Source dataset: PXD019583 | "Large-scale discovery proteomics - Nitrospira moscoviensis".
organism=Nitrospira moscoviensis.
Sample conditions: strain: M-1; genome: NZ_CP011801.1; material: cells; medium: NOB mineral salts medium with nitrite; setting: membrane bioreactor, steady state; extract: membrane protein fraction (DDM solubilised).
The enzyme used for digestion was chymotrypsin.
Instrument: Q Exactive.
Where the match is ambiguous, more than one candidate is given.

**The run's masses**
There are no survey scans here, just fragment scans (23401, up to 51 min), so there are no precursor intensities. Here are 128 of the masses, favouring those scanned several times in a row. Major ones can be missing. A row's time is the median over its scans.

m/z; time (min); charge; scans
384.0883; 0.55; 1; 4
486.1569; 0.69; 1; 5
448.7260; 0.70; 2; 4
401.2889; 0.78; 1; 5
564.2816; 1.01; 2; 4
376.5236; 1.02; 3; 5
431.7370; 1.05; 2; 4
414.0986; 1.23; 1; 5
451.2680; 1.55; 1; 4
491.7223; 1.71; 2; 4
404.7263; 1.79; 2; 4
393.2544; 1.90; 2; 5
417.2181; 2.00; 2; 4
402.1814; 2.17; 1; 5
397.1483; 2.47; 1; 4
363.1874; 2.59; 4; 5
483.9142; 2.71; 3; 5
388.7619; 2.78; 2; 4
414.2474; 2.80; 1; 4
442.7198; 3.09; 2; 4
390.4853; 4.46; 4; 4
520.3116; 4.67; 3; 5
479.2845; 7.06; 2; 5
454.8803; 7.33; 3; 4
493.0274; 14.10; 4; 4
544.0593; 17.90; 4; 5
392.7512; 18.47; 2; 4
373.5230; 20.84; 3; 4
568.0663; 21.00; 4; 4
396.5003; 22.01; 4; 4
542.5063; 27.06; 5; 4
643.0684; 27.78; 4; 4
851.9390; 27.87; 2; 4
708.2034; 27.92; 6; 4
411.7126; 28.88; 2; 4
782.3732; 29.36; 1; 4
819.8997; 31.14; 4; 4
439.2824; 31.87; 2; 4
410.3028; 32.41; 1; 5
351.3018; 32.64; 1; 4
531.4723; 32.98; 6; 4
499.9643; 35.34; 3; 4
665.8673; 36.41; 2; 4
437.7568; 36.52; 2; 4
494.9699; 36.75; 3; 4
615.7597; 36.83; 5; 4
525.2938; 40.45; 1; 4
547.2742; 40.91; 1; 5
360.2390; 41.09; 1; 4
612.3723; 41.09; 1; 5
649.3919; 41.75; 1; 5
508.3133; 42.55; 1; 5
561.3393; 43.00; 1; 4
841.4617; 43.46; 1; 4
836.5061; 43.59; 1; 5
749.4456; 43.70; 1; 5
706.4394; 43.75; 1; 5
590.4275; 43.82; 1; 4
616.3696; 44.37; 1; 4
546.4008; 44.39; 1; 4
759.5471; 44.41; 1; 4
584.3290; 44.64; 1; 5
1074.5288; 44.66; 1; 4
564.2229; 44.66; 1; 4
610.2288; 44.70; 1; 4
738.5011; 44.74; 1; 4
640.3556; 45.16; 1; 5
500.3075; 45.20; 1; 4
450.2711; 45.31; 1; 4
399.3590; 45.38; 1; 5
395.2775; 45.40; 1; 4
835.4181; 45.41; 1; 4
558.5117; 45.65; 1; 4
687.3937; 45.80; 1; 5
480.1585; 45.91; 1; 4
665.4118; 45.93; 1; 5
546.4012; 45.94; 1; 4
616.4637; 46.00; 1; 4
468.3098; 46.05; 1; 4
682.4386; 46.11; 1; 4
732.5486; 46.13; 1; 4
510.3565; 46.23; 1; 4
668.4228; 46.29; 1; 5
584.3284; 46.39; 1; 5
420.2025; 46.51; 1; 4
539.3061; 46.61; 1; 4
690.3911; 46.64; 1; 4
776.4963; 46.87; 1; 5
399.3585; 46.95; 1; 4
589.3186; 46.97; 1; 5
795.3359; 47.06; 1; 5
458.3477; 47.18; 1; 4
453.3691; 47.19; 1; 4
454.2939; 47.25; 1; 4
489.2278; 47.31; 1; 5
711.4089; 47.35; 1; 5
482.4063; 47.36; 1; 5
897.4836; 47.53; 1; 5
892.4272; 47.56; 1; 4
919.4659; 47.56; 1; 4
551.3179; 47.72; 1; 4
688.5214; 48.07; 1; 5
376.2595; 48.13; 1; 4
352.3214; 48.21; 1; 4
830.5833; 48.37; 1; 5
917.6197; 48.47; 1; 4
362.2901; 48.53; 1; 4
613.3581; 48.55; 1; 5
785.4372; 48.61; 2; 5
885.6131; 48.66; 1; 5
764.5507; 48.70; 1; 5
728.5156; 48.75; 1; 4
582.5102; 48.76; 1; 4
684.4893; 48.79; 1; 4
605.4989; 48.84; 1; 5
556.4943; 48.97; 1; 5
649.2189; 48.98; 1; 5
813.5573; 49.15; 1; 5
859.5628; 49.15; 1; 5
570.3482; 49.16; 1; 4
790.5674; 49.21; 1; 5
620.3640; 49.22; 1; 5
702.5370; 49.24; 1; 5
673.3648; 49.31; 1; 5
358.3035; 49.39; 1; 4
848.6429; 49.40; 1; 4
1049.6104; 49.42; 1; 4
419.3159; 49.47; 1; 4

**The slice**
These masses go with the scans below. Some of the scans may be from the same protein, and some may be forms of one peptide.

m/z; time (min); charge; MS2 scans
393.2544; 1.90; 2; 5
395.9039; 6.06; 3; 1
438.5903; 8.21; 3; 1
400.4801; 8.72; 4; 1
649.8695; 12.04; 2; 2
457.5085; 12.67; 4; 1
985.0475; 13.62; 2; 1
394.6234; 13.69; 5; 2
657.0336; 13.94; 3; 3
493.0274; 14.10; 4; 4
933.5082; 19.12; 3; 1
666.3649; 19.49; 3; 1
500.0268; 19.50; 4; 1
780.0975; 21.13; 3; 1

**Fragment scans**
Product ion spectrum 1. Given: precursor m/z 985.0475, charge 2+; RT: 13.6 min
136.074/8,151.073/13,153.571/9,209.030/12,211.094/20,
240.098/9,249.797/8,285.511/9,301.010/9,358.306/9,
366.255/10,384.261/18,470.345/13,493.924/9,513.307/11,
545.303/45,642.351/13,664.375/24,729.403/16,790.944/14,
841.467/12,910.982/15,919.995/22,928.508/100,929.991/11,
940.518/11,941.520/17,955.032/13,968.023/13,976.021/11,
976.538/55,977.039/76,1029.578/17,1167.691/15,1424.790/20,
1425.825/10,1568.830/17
Candidate sequences:
  AAKLEEAARVKQEREQL 90%
Source protein: OmpA-like domain-containing protein (NITMOv2_2507, A0A0K2GD97)
Fragment matches: 366.255 is b4-H2O | 384.261 is b4 | 513.307 is b5 | 545.303 is y4 | 642.351 is b6 | 664.375 is y11++ | 790.944 is b14++ | 910.982 is b16-NH3++ | 940.518 is b9 | 976.021 is prec-H2O++ | 976.538 is prec-NH3++ | 977.039 is prec-NH3++ isotope | 1029.578 is y8 | 1167.691 is b11 | 1424.790 is b13 | 1568.830 is y13-NH3

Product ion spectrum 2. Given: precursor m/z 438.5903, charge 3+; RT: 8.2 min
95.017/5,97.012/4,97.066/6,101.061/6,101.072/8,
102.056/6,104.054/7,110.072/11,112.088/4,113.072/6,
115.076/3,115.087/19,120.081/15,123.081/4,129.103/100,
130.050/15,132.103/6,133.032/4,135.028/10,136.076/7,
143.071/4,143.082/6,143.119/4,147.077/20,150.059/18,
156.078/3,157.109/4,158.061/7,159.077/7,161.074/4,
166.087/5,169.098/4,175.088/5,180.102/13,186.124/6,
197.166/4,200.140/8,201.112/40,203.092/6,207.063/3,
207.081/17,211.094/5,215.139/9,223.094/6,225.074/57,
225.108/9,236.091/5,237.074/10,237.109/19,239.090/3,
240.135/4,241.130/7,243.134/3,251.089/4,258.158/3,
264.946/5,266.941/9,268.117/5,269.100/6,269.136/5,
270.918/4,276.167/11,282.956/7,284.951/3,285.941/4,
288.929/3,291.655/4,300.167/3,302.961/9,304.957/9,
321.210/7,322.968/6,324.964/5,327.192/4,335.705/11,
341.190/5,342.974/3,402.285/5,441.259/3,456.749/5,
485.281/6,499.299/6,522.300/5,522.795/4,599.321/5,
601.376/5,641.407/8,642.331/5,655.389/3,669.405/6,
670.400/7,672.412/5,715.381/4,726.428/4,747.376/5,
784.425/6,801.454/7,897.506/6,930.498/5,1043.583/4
Candidate sequences:
  AAKLEEAARVKQ 90%
Source protein: OmpA-like domain-containing protein (NITMOv2_2507, A0A0K2GD97)
Fragment matches: 101.072 is imm Q | 102.056 is imm E | 112.088 is imm R-NH3 | 115.087 is a2 | 130.050 is y1-NH3 | 143.082 is b2 | 147.077 is y1 | 456.749 is y8-H2O++ | 522.300 is y9++ | 601.376 is y5 | 655.389 is y6-NH3 | 672.412 is y6 | 784.425 is b8 | 801.454 is y7 | 930.498 is y8 | 1043.583 is y9

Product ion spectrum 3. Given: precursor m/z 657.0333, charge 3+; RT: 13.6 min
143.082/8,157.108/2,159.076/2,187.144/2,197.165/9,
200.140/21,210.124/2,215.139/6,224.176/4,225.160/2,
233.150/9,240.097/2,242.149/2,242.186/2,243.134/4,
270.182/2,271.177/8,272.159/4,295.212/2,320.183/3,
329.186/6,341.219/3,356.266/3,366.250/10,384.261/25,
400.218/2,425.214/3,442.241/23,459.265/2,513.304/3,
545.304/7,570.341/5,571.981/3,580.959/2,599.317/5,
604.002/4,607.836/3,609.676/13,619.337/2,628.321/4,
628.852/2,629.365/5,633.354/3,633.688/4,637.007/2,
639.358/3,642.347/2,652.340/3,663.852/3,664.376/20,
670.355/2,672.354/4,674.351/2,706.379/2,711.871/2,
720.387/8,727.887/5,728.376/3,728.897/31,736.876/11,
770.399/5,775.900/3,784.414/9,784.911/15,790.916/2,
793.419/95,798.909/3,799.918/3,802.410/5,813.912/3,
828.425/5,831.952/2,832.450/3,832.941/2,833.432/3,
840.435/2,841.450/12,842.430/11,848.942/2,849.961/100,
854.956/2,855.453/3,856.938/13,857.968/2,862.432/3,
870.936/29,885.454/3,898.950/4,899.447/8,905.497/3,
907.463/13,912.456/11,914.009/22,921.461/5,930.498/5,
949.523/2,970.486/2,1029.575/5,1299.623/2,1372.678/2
The same neutral mass as scan 1, in a different charge state and at about the same time. Shared peaks include that scan's b4, b5, b6, y4, y8 and y11++.
Candidate sequences:
  AAKLEEAARVKQEREQL 99%
Source protein: OmpA-like domain-containing protein (NITMOv2_2507, A0A0K2GD97)
Fragment matches: 143.082 is b2 | 200.140 is internal AK | 242.149 is y2-H2O | 242.186 is internal KL | 243.134 is y2-NH3 | 271.177 is b3 | 356.266 is a4 | 366.250 is b4-H2O | 384.261 is b4 | 513.304 is b5 | 545.304 is y4 | 609.676 is y15+++ | 628.852 is y10++ | 633.354 is y16+++ | 633.688 is y16+++ isotope | 642.347 is b6 | 664.376 is y11++ | 674.351 is y5 | 720.387 is y12-NH3++ | 728.897 is y12++ | 784.414 is b8 | 784.911 is y13-NH3++ | 793.419 is y13++ | 802.410 is y6 | 841.450 is y14-NH3++ | 849.961 is y14++ | 905.497 is y15-NH3++ | 914.009 is y15++ | 930.498 is y7 | 949.523 is y16++ | 1029.575 is y8

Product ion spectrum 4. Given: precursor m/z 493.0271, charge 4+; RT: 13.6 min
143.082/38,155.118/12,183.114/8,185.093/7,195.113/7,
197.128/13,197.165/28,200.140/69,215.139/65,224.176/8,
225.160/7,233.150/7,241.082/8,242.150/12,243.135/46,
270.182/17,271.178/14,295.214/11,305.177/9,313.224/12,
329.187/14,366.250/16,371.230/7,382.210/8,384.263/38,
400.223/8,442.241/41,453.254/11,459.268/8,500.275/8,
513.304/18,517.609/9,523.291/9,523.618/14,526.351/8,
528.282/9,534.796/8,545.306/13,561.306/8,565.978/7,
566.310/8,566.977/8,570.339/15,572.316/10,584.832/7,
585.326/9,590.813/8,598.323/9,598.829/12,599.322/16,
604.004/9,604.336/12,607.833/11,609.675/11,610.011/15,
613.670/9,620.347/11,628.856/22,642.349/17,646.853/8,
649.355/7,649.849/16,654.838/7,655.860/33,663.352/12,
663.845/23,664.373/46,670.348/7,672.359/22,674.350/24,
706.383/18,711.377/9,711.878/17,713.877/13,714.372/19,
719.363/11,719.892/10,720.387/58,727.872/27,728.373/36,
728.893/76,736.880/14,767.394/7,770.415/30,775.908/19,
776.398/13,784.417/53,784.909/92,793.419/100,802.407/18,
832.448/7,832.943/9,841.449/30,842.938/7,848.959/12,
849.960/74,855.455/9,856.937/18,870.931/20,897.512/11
Same neutral mass as scan 1, in a different charge state and at about the same time. The peaks in common include scan 1's b4, b5, b6, y4 and y11++.
Candidate sequences:
  AAKLEEAARVKQEREQL 99%
Source protein: OmpA-like domain-containing protein (NITMOv2_2507, A0A0K2GD97)
Fragment matches: 143.082 is b2 | 200.140 is internal AK | 242.150 is y2-H2O | 243.135 is y2-NH3 | 271.178 is b3 | 313.224 is internal AKL | 366.250 is b4-H2O | 371.230 is internal KLE | 384.263 is b4 | 500.275 is internal KLEE | 513.304 is b5 | 528.282 is y4-NH3 | 545.306 is y4 | 566.977 is y14+++ | 584.832 is y9-NH3++ | 609.675 is y15+++ | 610.011 is y15+++ isotope | 620.347 is y10-NH3++ | 628.856 is y10++ | 642.349 is b6 | 655.860 is y11-NH3++ | 664.373 is y11++ | 674.350 is y5 | 719.892 is y12-H2O++ | 720.387 is y12-NH3++ | 728.893 is y12++ | 767.394 is b8-NH3 | 784.417 is b8 | 784.909 is y13-NH3++ | 793.419 is y13++ | 802.407 is y6 | 841.449 is y14-NH3++ | 849.960 is y14++ | 855.455 is b15++

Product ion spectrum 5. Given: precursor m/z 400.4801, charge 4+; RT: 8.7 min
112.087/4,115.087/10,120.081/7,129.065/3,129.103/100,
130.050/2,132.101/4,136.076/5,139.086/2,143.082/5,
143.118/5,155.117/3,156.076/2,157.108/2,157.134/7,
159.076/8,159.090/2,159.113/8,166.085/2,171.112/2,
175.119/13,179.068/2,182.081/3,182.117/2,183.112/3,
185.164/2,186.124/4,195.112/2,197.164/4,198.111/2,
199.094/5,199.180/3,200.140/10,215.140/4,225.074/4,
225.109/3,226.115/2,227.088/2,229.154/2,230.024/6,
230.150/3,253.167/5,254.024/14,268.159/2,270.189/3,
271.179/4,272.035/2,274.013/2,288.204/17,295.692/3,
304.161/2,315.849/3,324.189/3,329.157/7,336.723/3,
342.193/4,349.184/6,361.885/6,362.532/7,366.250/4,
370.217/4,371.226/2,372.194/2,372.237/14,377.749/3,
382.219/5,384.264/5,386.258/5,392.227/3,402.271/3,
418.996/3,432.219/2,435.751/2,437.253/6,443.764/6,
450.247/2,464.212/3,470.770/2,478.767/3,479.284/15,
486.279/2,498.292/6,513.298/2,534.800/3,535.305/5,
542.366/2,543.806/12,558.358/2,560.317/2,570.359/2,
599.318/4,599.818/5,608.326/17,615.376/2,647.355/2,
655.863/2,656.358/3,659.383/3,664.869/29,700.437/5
Relative to scan 2, the neutral mass is about 285.14 Da heavier. The peaks in common include that scan's b2. Moved by the same mass, divided by the ion's charge: that scan's y1 to 432.219 (y3 here), y9++ to 664.869 (y11++ here).
Candidate sequences:
  AAKLEEAARVKQER 99%
Source protein: OmpA-like domain-containing protein (NITMOv2_2507, A0A0K2GD97)
Fragment matches: 112.087 is imm R-NH3 | 115.087 is a2 | 143.082 is b2 | 157.108 is y1-H2O | 175.119 is y1 | 253.167 is b3-H2O | 271.179 is b3 | 304.161 is y2 | 366.250 is b4-H2O | 384.264 is b4 | 432.219 is y3 | 443.764 is y7++ | 470.770 is b9++ | 479.284 is y8++ | 486.279 is y12+++ | 513.298 is b5 | 534.800 is y9-H2O++ | 543.806 is y9++ | 560.317 is y4 | 599.318 is y10-H2O++ | 599.818 is y10-NH3++ | 608.326 is y10++ | 655.863 is y11-H2O++ | 656.358 is y11-NH3++ | 659.383 is y5 | 664.869 is y11++

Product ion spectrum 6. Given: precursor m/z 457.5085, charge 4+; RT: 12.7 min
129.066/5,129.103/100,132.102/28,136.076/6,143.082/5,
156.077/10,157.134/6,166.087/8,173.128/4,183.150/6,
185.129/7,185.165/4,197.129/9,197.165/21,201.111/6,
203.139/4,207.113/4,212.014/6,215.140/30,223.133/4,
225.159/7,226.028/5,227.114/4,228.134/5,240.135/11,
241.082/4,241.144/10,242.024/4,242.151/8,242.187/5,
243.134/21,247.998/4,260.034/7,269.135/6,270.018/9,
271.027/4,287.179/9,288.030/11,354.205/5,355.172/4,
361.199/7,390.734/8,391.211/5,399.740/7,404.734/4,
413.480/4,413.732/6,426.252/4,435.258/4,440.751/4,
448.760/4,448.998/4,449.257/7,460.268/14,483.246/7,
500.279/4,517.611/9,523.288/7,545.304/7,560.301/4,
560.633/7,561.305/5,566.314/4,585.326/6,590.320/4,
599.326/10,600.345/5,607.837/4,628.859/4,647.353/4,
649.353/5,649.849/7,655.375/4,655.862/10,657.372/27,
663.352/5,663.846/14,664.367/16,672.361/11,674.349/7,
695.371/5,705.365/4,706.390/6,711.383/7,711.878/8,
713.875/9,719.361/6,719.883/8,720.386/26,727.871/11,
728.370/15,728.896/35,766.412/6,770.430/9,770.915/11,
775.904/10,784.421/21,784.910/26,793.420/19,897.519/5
Compared with scan 3, the neutral mass is about 142.07 Da lighter. The peaks in common include scan 3's y4, y5, y10++, y12++ and y13++. Moved by the same mass: that scan's b4 to 242.187 (b2 here), b6 to 500.279 (b4 here).
Candidate sequences:
  KLEEAARVKQEREQL 99%
Source protein: OmpA-like domain-containing protein (NITMOv2_2507, A0A0K2GD97)
Fragment matches: 132.102 is y1 | 225.159 is b2-NH3 | 242.151 is y2-H2O | 242.187 is b2 | 243.134 is y2-NH3 | 354.205 is b3-NH3 | 391.211 is b7-NH3++ | 440.751 is b8-NH3++ | 449.257 is b8++ | 483.246 is b4-NH3 | 500.279 is b4 | 523.288 is b13+++ | 545.304 is y4 | 628.859 is y10++ | 655.375 is y11-H2O++ | 655.862 is y11-NH3++ | 674.349 is y5 | 720.386 is y12-NH3++ | 728.896 is y12++ | 784.910 is y13-NH3++ | 793.420 is y13++ | 897.519 is b8

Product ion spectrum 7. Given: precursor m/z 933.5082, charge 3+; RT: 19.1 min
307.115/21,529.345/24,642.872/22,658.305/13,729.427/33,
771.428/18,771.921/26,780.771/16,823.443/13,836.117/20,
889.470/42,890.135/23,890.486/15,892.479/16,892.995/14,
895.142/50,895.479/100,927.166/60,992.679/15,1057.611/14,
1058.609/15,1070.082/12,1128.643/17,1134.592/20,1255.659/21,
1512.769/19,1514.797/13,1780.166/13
Candidate sequences:
  KAEEAEKARLEQERAAKEAEIQRL selected as M+2 90%
Source protein: OmpA-like domain-containing protein (NITMOv2_2507, A0A0K2GD97)
Fragment matches: 529.345 is y4 | 642.872 is y11++ | 658.305 is b6 | 729.427 is y6 | 771.428 is y13++ | 823.443 is y21+++ | 890.135 is y23+++ | 892.479 is y15++ | 927.166 is prec-NH3+++ | 1057.611 is y9 | 1058.609 is y9 isotope | 1070.082 is b19++ | 1128.643 is y10 | 1134.592 is b20++ | 1255.659 is b11 | 1512.769 is b13

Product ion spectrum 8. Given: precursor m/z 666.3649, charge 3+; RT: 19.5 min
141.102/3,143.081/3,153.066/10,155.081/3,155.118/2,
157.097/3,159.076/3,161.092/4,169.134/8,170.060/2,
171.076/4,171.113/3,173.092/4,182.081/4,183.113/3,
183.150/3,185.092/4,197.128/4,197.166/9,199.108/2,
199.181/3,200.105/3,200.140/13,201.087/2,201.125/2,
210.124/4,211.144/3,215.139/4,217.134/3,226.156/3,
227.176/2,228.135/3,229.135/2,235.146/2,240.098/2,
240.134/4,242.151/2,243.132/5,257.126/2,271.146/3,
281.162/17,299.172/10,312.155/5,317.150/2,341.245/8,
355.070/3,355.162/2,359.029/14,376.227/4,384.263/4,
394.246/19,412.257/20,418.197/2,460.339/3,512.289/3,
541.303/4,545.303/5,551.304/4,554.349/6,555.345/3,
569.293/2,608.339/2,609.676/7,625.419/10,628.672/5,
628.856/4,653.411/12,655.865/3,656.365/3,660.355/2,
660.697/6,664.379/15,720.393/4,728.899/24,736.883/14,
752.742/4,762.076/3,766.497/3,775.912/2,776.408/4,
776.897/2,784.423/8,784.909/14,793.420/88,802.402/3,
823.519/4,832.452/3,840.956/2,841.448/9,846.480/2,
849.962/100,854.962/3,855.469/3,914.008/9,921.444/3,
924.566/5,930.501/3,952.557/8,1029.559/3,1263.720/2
Compared with scan 1, the neutral mass is about 27.99 Da heavier. Shared peaks include that scan's y4, y8 and y11++. Shifted by that mass: scan 1's b4 to 412.257, b5 to 541.303.
Candidate sequences:
  [Formyl]-AAKLEEAARVKQEREQL 75%
Source protein: OmpA-like domain-containing protein (NITMOv2_2507, A0A0K2GD97), if the peptide is right
Fragment matches: 143.081 is a2 | 153.066 is b2-H2O | 171.076 is b2 | 173.092 is internal EA-CO | 200.140 is internal AK | 201.087 is internal EA | 242.151 is y2-H2O | 243.132 is y2-NH3 | 281.162 is b3-H2O | 299.172 is b3 | 384.263 is a4 | 394.246 is b4-H2O | 412.257 is b4 | 541.303 is b5 | 545.303 is y4 | 609.676 is y15+++ | 628.856 is y10++ | 655.865 is y11-NH3++ | 656.365 is y11-NH3++ isotope | 660.355 is prec-H2O+++ | 660.697 is prec-NH3+++ | 664.379 is y11++ | 720.393 is y12-NH3++ | 728.899 is y12++ | 784.423 is y13-H2O++ | 784.909 is y13-NH3++ | 793.420 is y13++ | 802.402 is y6 | 840.956 is y14-H2O++ | 841.448 is y14-NH3++ | 849.962 is y14++ | 914.008 is y15++ | 930.501 is y7 | 1029.559 is y8

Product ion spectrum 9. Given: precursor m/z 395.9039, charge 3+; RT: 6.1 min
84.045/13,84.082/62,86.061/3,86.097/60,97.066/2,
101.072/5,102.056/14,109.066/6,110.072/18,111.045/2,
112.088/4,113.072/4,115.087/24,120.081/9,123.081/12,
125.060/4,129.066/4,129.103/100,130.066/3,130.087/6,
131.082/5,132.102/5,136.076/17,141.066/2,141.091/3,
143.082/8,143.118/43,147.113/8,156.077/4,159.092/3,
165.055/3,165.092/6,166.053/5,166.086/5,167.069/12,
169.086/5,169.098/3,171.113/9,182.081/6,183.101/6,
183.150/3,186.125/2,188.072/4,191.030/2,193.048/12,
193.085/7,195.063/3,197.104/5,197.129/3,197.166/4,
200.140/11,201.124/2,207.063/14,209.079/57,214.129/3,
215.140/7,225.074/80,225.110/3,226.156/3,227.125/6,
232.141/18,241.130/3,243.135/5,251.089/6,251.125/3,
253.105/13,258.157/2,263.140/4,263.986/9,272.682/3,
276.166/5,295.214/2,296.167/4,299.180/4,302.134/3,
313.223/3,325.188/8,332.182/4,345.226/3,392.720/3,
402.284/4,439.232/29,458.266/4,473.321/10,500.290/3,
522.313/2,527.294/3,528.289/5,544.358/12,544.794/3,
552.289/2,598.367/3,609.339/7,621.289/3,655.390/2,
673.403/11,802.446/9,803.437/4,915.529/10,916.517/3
Relative to scan 2, this peptide measures about 128.06 Da lighter. Recurring here: that scan's b2. Moved by the same mass: that scan's y5 to 473.321 (y4 here), y6 to 544.358 (y5 here), y7 to 673.403 (y6 here), y8 to 802.446 (y7 here), y9 to 915.529 (y8 here).
Candidate sequences:
  AAKLEEAARVK 99%
Source protein: OmpA-like domain-containing protein (NITMOv2_2507, A0A0K2GD97)
Fragment matches: 84.045 is imm E-H2O | 84.082 is imm K-NH3 | 86.097 is imm L/I | 102.056 is imm E | 112.088 is imm R-NH3 | 115.087 is a2 | 129.103 is y1-H2O | 130.087 is y1-NH3 | 143.082 is b2 | 147.113 is y1 | 272.682 is y5++ | 392.720 is b8++ | 402.284 is y3 | 458.266 is y8++ | 473.321 is y4 | 522.313 is y9++ | 544.358 is y5 | 655.390 is y6-H2O | 673.403 is y6 | 802.446 is y7 | 915.529 is y8

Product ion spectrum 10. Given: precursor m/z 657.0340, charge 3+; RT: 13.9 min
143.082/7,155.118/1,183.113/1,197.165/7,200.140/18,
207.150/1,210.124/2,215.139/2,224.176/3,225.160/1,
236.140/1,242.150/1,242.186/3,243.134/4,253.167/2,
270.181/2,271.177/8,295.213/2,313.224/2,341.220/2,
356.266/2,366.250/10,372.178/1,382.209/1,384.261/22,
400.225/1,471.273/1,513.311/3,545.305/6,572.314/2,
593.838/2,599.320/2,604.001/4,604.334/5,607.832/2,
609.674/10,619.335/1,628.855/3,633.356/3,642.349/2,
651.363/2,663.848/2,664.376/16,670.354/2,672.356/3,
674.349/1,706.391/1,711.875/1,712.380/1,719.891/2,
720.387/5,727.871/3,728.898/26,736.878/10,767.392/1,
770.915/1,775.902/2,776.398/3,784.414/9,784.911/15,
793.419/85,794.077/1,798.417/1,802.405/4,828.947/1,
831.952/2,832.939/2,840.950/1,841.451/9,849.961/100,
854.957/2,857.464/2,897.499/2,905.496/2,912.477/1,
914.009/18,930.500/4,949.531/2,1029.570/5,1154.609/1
The same neutral mass as scan 1, at another charge and at about the same time. Recurring here: scan 1's b4, b6, y4, y8 and y11++.
Candidate sequences:
  AAKLEEAARVKQEREQL 99%
Source protein: OmpA-like domain-containing protein (NITMOv2_2507, A0A0K2GD97)
Fragment matches: 143.082 is b2 | 200.140 is internal AK | 242.150 is y2-H2O | 242.186 is internal KL | 243.134 is y2-NH3 | 253.167 is b3-H2O | 271.177 is b3 | 313.224 is internal AKL | 356.266 is a4 | 366.250 is b4-H2O | 372.178 is y3-NH3 | 384.261 is b4 | 545.305 is y4 | 609.674 is y15+++ | 628.855 is y10++ | 633.356 is y16+++ | 642.349 is b6 | 651.363 is prec-NH3+++ | 664.376 is y11++ | 674.349 is y5 | 719.891 is y12-H2O++ | 720.387 is y12-NH3++ | 728.898 is y12++ | 767.392 is b8-NH3 | 784.414 is b8 | 784.911 is y13-NH3++ | 793.419 is y13++ | 802.405 is y6 | 840.950 is y14-H2O++ | 841.451 is y14-NH3++ | 849.961 is y14++ | 905.496 is y15-NH3++ | 914.009 is y15++ | 930.500 is y7 | 949.531 is y16++ | 1029.570 is y8

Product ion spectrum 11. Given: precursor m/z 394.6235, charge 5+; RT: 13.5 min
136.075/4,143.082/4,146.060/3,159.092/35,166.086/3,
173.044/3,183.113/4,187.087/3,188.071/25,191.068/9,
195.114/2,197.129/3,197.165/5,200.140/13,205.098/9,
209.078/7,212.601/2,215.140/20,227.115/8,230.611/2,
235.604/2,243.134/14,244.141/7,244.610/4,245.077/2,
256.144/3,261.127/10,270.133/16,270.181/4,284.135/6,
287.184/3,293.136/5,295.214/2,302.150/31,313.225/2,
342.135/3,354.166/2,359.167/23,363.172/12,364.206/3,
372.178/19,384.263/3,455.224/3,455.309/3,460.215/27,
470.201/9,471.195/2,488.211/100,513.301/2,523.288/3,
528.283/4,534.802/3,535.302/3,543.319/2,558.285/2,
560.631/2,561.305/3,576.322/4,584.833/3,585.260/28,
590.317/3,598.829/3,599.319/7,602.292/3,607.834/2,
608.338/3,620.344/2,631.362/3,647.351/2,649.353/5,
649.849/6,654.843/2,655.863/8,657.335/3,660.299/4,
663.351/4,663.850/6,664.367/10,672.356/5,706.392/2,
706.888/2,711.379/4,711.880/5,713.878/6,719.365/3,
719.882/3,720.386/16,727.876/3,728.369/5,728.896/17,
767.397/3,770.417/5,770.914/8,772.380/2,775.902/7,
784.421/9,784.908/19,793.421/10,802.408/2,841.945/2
Same neutral mass as scan 1, at another charge and at about the same time. The peaks in common include that scan's b4, b5 and y11++.
Candidate sequences:
  AAKLEEAARVKQEREQL 90%
Source protein: OmpA-like domain-containing protein (NITMOv2_2507, A0A0K2GD97)
Fragment matches: 143.082 is b2 | 243.134 is y2-NH3 | 372.178 is y3-NH3 | 384.263 is b4 | 513.301 is b5 | 528.283 is y4-NH3 | 584.833 is y9-NH3++ | 620.344 is y10-NH3++ | 655.863 is y11-NH3++ | 664.367 is y11++ | 719.882 is y12-H2O++ | 720.386 is y12-NH3++ | 728.896 is y12++ | 767.397 is b8-NH3 | 784.421 is b8 | 784.908 is y13-NH3++ | 793.421 is y13++ | 802.408 is y6

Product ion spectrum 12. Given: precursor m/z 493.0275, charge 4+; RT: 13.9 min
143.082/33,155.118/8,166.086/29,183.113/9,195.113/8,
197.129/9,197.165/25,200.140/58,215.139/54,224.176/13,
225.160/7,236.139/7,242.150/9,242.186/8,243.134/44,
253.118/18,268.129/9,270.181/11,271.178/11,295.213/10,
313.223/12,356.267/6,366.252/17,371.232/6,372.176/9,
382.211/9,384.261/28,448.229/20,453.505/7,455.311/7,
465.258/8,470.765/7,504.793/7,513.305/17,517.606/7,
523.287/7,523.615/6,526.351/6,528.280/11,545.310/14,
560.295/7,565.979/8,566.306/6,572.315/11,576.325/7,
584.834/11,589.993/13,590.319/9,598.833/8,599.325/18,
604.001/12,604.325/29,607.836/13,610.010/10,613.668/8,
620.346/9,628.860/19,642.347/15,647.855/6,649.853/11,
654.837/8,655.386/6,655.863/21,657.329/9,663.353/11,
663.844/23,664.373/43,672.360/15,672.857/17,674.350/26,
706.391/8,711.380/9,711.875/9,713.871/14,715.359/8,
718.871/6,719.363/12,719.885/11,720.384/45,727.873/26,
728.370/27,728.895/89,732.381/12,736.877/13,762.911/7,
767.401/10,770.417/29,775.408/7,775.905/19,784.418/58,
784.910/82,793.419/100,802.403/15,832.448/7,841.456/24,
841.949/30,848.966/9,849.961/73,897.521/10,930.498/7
Same neutral mass as scan 11, at another charge and at about the same time. Recurring here: that scan's b2, b4, b5, b8, y6, y11++, y12++ and y13++.
Candidate sequences:
  AAKLEEAARVKQEREQL 99%
Source protein: OmpA-like domain-containing protein (NITMOv2_2507, A0A0K2GD97)
Fragment matches: 143.082 is b2 | 200.140 is internal AK | 242.150 is y2-H2O | 242.186 is internal KL | 243.134 is y2-NH3 | 271.178 is b3 | 313.223 is internal AKL | 356.267 is a4 | 366.252 is b4-H2O | 371.232 is internal KLE | 372.176 is y3-NH3 | 384.261 is b4 | 455.311 is internal ARVK | 470.765 is b9++ | 513.305 is b5 | 528.280 is y4-NH3 | 545.310 is y4 | 584.834 is y9-NH3++ | 620.346 is y10-NH3++ | 628.860 is y10++ | 642.347 is b6 | 655.863 is y11-NH3++ | 657.329 is y5-NH3 | 664.373 is y11++ | 674.350 is y5 | 719.885 is y12-H2O++ | 720.384 is y12-NH3++ | 728.895 is y12++ | 767.401 is b8-NH3 | 784.418 is b8 | 784.910 is y13-NH3++ | 793.419 is y13++ | 802.403 is y6 | 841.456 is y14-NH3++ | 849.961 is y14++ | 930.498 is y7

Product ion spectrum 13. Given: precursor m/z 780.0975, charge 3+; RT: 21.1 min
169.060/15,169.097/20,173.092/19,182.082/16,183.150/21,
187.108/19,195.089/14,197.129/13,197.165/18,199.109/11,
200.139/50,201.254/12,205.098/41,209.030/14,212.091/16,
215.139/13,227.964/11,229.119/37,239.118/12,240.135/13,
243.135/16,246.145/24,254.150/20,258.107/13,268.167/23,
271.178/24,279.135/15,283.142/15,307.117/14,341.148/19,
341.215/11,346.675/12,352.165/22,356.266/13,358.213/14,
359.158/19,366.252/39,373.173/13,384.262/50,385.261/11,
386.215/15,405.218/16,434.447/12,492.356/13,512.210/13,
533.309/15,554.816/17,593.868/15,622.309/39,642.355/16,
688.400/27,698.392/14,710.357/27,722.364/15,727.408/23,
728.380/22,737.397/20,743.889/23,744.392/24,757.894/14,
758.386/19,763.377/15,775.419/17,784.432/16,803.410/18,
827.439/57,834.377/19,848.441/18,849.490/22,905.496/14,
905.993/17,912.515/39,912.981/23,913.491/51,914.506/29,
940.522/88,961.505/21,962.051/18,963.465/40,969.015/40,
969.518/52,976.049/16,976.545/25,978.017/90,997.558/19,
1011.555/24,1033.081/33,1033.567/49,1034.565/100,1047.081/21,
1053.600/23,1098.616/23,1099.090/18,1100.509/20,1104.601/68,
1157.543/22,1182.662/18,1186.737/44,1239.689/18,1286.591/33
Relative to scan 11, the neutral mass is about 369.19 Da heavier. Recurring here: scan 11's b4 and b8. Moved by the same mass, divided by the ion's charge: that scan's y12++ to 913.491 (y16++ here), y13++ to 978.017 (y17++ here).
Candidate sequences:
  AAKLEEAARVKQEREQLAANL 90%
Source protein: OmpA-like domain-containing protein (NITMOv2_2507, A0A0K2GD97)
Fragment matches: 229.119 is y2-NH3 | 246.145 is y2 | 254.150 is b3-NH3 | 271.178 is b3 | 356.266 is a4 | 366.252 is b4-H2O | 384.262 is b4 | 642.355 is b6 | 784.432 is b8 | 913.491 is y16++ | 914.506 is y8 | 940.522 is b9 | 969.015 is y17-H2O++ | 969.518 is y17-NH3++ | 976.049 is b17++ | 976.545 is b17++ isotope | 978.017 is y17++ | 1011.555 is b18++ | 1034.565 is y18++ | 1047.081 is b19++ | 1098.616 is y19++

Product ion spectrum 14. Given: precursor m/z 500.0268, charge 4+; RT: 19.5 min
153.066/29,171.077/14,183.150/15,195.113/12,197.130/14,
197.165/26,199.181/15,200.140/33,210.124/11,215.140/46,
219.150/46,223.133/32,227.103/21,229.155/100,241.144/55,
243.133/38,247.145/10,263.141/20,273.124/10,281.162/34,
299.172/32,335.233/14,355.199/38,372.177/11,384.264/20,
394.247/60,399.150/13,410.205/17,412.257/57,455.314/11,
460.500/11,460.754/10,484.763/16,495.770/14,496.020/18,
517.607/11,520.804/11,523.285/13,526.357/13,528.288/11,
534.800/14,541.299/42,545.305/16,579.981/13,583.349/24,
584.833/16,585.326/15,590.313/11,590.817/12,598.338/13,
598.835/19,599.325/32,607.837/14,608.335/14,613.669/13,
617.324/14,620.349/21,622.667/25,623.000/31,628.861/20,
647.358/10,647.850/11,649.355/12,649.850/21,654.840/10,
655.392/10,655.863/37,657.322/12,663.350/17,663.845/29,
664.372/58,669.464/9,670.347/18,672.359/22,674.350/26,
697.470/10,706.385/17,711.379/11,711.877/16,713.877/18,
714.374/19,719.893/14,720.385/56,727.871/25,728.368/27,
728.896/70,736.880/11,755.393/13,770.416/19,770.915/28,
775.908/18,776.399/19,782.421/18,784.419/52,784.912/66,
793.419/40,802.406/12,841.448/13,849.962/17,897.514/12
Compared with scan 11, the neutral mass is about 28.00 Da heavier. The peaks in common include scan 11's y6, y11++, y12++ and y13++. Moved by the same mass: that scan's b2 to 171.077, b4 to 412.257, b5 to 541.299.
Candidate sequences:
  [Formyl]-AAKLEEAARVKQEREQL 70%
Source protein: OmpA-like domain-containing protein (NITMOv2_2507, A0A0K2GD97), if the peptide is right
Fragment matches: 153.066 is b2-H2O | 171.077 is b2 | 200.140 is internal AK | 243.133 is y2-NH3 | 281.162 is b3-H2O | 299.172 is b3 | 372.177 is y3-NH3 | 384.264 is a4 | 394.247 is b4-H2O | 412.257 is b4 | 484.763 is b9++ | 495.770 is prec-NH3++++ | 496.020 is prec-NH3++++ isotope | 523.285 is b5-H2O | 541.299 is b5 | 545.305 is y4 | 579.981 is b15+++ | 584.833 is y9-NH3++ | 598.338 is b11++ | 620.349 is y10-NH3++ | 622.667 is b16+++ | 623.000 is b16+++ isotope | 628.861 is y10++ | 655.863 is y11-NH3++ | 657.322 is y5-NH3 | 664.372 is y11++ | 670.347 is b6 | 674.350 is y5 | 719.893 is y12-H2O++ | 720.385 is y12-NH3++ | 728.896 is y12++ | 784.419 is y13-H2O++ | 784.912 is y13-NH3++ | 793.419 is y13++ | 802.406 is y6 | 841.448 is y14-NH3++ | 849.962 is y14++

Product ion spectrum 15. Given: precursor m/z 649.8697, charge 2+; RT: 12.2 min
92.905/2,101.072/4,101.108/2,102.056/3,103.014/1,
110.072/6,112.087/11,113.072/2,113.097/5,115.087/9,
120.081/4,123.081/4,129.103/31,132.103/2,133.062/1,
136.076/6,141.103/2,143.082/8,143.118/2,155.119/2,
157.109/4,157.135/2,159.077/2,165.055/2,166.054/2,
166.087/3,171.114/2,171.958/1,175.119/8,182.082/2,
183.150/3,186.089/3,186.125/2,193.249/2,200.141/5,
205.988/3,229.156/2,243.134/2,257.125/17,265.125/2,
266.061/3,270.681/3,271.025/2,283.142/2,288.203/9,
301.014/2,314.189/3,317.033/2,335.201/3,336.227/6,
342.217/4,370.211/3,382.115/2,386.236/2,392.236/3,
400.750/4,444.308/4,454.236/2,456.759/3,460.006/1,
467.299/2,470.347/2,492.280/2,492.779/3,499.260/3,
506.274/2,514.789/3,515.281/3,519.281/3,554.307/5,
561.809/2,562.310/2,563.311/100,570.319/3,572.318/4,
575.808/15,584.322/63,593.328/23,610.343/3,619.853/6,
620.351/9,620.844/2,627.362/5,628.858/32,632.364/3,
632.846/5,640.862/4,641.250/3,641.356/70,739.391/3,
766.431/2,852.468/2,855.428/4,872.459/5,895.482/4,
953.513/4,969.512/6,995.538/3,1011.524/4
Candidate sequences:
  AANLEEARRRL 80%
Source protein: OmpA-like domain-containing protein (NITMOv2_2507, A0A0K2GD97), if the peptide is right
Fragment matches: 102.056 is imm E | 112.087 is imm R-NH3 | 115.087 is a2 | 132.103 is y1 | 143.082 is b2 | 257.125 is b3 | 288.203 is y2 | 336.227 is y5++ | 342.217 is a4 | 370.211 is b4 | 392.236 is y6-NH3++ | 400.750 is y6++ | 444.308 is y3 | 456.759 is y7-NH3++ | 499.260 is b5 | 506.274 is b9++ | 570.319 is y9-NH3++ | 575.808 is b10-NH3++ | 584.322 is b10++ | 640.862 is prec-H2O++ | 641.356 is prec-NH3++ | 855.428 is b8 | 1011.524 is b9

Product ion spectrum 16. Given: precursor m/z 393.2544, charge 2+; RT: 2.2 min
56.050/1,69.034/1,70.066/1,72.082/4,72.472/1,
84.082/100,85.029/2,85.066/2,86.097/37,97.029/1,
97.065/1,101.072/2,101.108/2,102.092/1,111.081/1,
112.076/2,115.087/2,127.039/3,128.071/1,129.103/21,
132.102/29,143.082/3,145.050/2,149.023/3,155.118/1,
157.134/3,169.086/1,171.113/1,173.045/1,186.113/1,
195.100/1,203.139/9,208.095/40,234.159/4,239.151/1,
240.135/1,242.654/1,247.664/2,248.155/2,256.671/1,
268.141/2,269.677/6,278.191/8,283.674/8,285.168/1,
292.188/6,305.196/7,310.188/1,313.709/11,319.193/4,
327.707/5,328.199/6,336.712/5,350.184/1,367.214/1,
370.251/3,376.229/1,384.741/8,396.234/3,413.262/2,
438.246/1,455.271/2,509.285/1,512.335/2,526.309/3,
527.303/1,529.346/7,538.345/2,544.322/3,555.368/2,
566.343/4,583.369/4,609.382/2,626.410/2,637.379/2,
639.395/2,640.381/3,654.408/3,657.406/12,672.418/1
Candidate sequences:
  KQRVAAL 99%
Source protein: OmpA-like domain-containing protein (NITMOv2_2507, A0A0K2GD97)
Fragment matches: 72.082 is imm V | 84.082 is imm K-NH3 | 86.097 is imm L/I | 101.072 is imm Q | 101.108 is a1 | 132.102 is y1 | 203.139 is y2 | 239.151 is b2-H2O | 240.135 is b2-NH3 | 247.664 is b4-H2O++ | 248.155 is b4-NH3++ | 256.671 is b4++ | 283.674 is b5-NH3++ | 292.188 is b5++ | 319.193 is b6-NH3++ | 327.707 is b6++ | 384.741 is prec-NH3++ | 396.234 is b3-NH3 | 413.262 is b3 | 455.271 is internal QRVA | 512.335 is b4 | 529.346 is y5 | 566.343 is b5-NH3 | 583.369 is b5 | 626.410 is a6 | 637.379 is b6-NH3 | 640.381 is y6-NH3 | 654.408 is b6 | 657.406 is y6

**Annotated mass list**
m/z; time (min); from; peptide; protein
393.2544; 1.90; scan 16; KQRVAAL; OmpA-like domain-containing protein (A0A0K2GD97)
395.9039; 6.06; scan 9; AAKLEEAARVK; OmpA-like domain-containing protein (A0A0K2GD97)
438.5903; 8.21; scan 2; AAKLEEAARVKQ; OmpA-like domain-containing protein (A0A0K2GD97)
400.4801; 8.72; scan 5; AAKLEEAARVKQER; OmpA-like domain-containing protein (A0A0K2GD97)
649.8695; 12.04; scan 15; AANLEEARRRL (uncertain); OmpA-like domain-containing protein (A0A0K2GD97), if the peptide is right
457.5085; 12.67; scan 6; KLEEAARVKQEREQL; OmpA-like domain-containing protein (A0A0K2GD97)
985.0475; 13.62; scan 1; AAKLEEAARVKQEREQL; OmpA-like domain-containing protein (A0A0K2GD97)
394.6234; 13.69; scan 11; AAKLEEAARVKQEREQL; OmpA-like domain-containing protein (A0A0K2GD97)
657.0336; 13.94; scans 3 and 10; AAKLEEAARVKQEREQL; OmpA-like domain-containing protein (A0A0K2GD97)
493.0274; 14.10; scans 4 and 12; AAKLEEAARVKQEREQL; OmpA-like domain-containing protein (A0A0K2GD97)
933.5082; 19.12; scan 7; KAEEAEKARLEQERAAKEAEIQRL selected as M+2; OmpA-like domain-containing protein (A0A0K2GD97)
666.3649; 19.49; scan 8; [Formyl]-AAKLEEAARVKQEREQL (uncertain); OmpA-like domain-containing protein (A0A0K2GD97), if the peptide is right
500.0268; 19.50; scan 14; [Formyl]-AAKLEEAARVKQEREQL (uncertain); OmpA-like domain-containing protein (A0A0K2GD97), if the peptide is right
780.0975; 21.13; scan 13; AAKLEEAARVKQEREQLAANL; OmpA-like domain-containing protein (A0A0K2GD97)

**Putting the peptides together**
- Scans 1, 2, 3, 4, 5, 6, 7, 9, 10, 11, 12, 13 and 16: 8 peptides of OmpA-like domain-containing protein (NITMOv2_2507, A0A0K2GD97). These scans cover residues 274-280, 302-322 and 330-353 of its 513 residues. Scans 8, 14 and 15 may belong here too.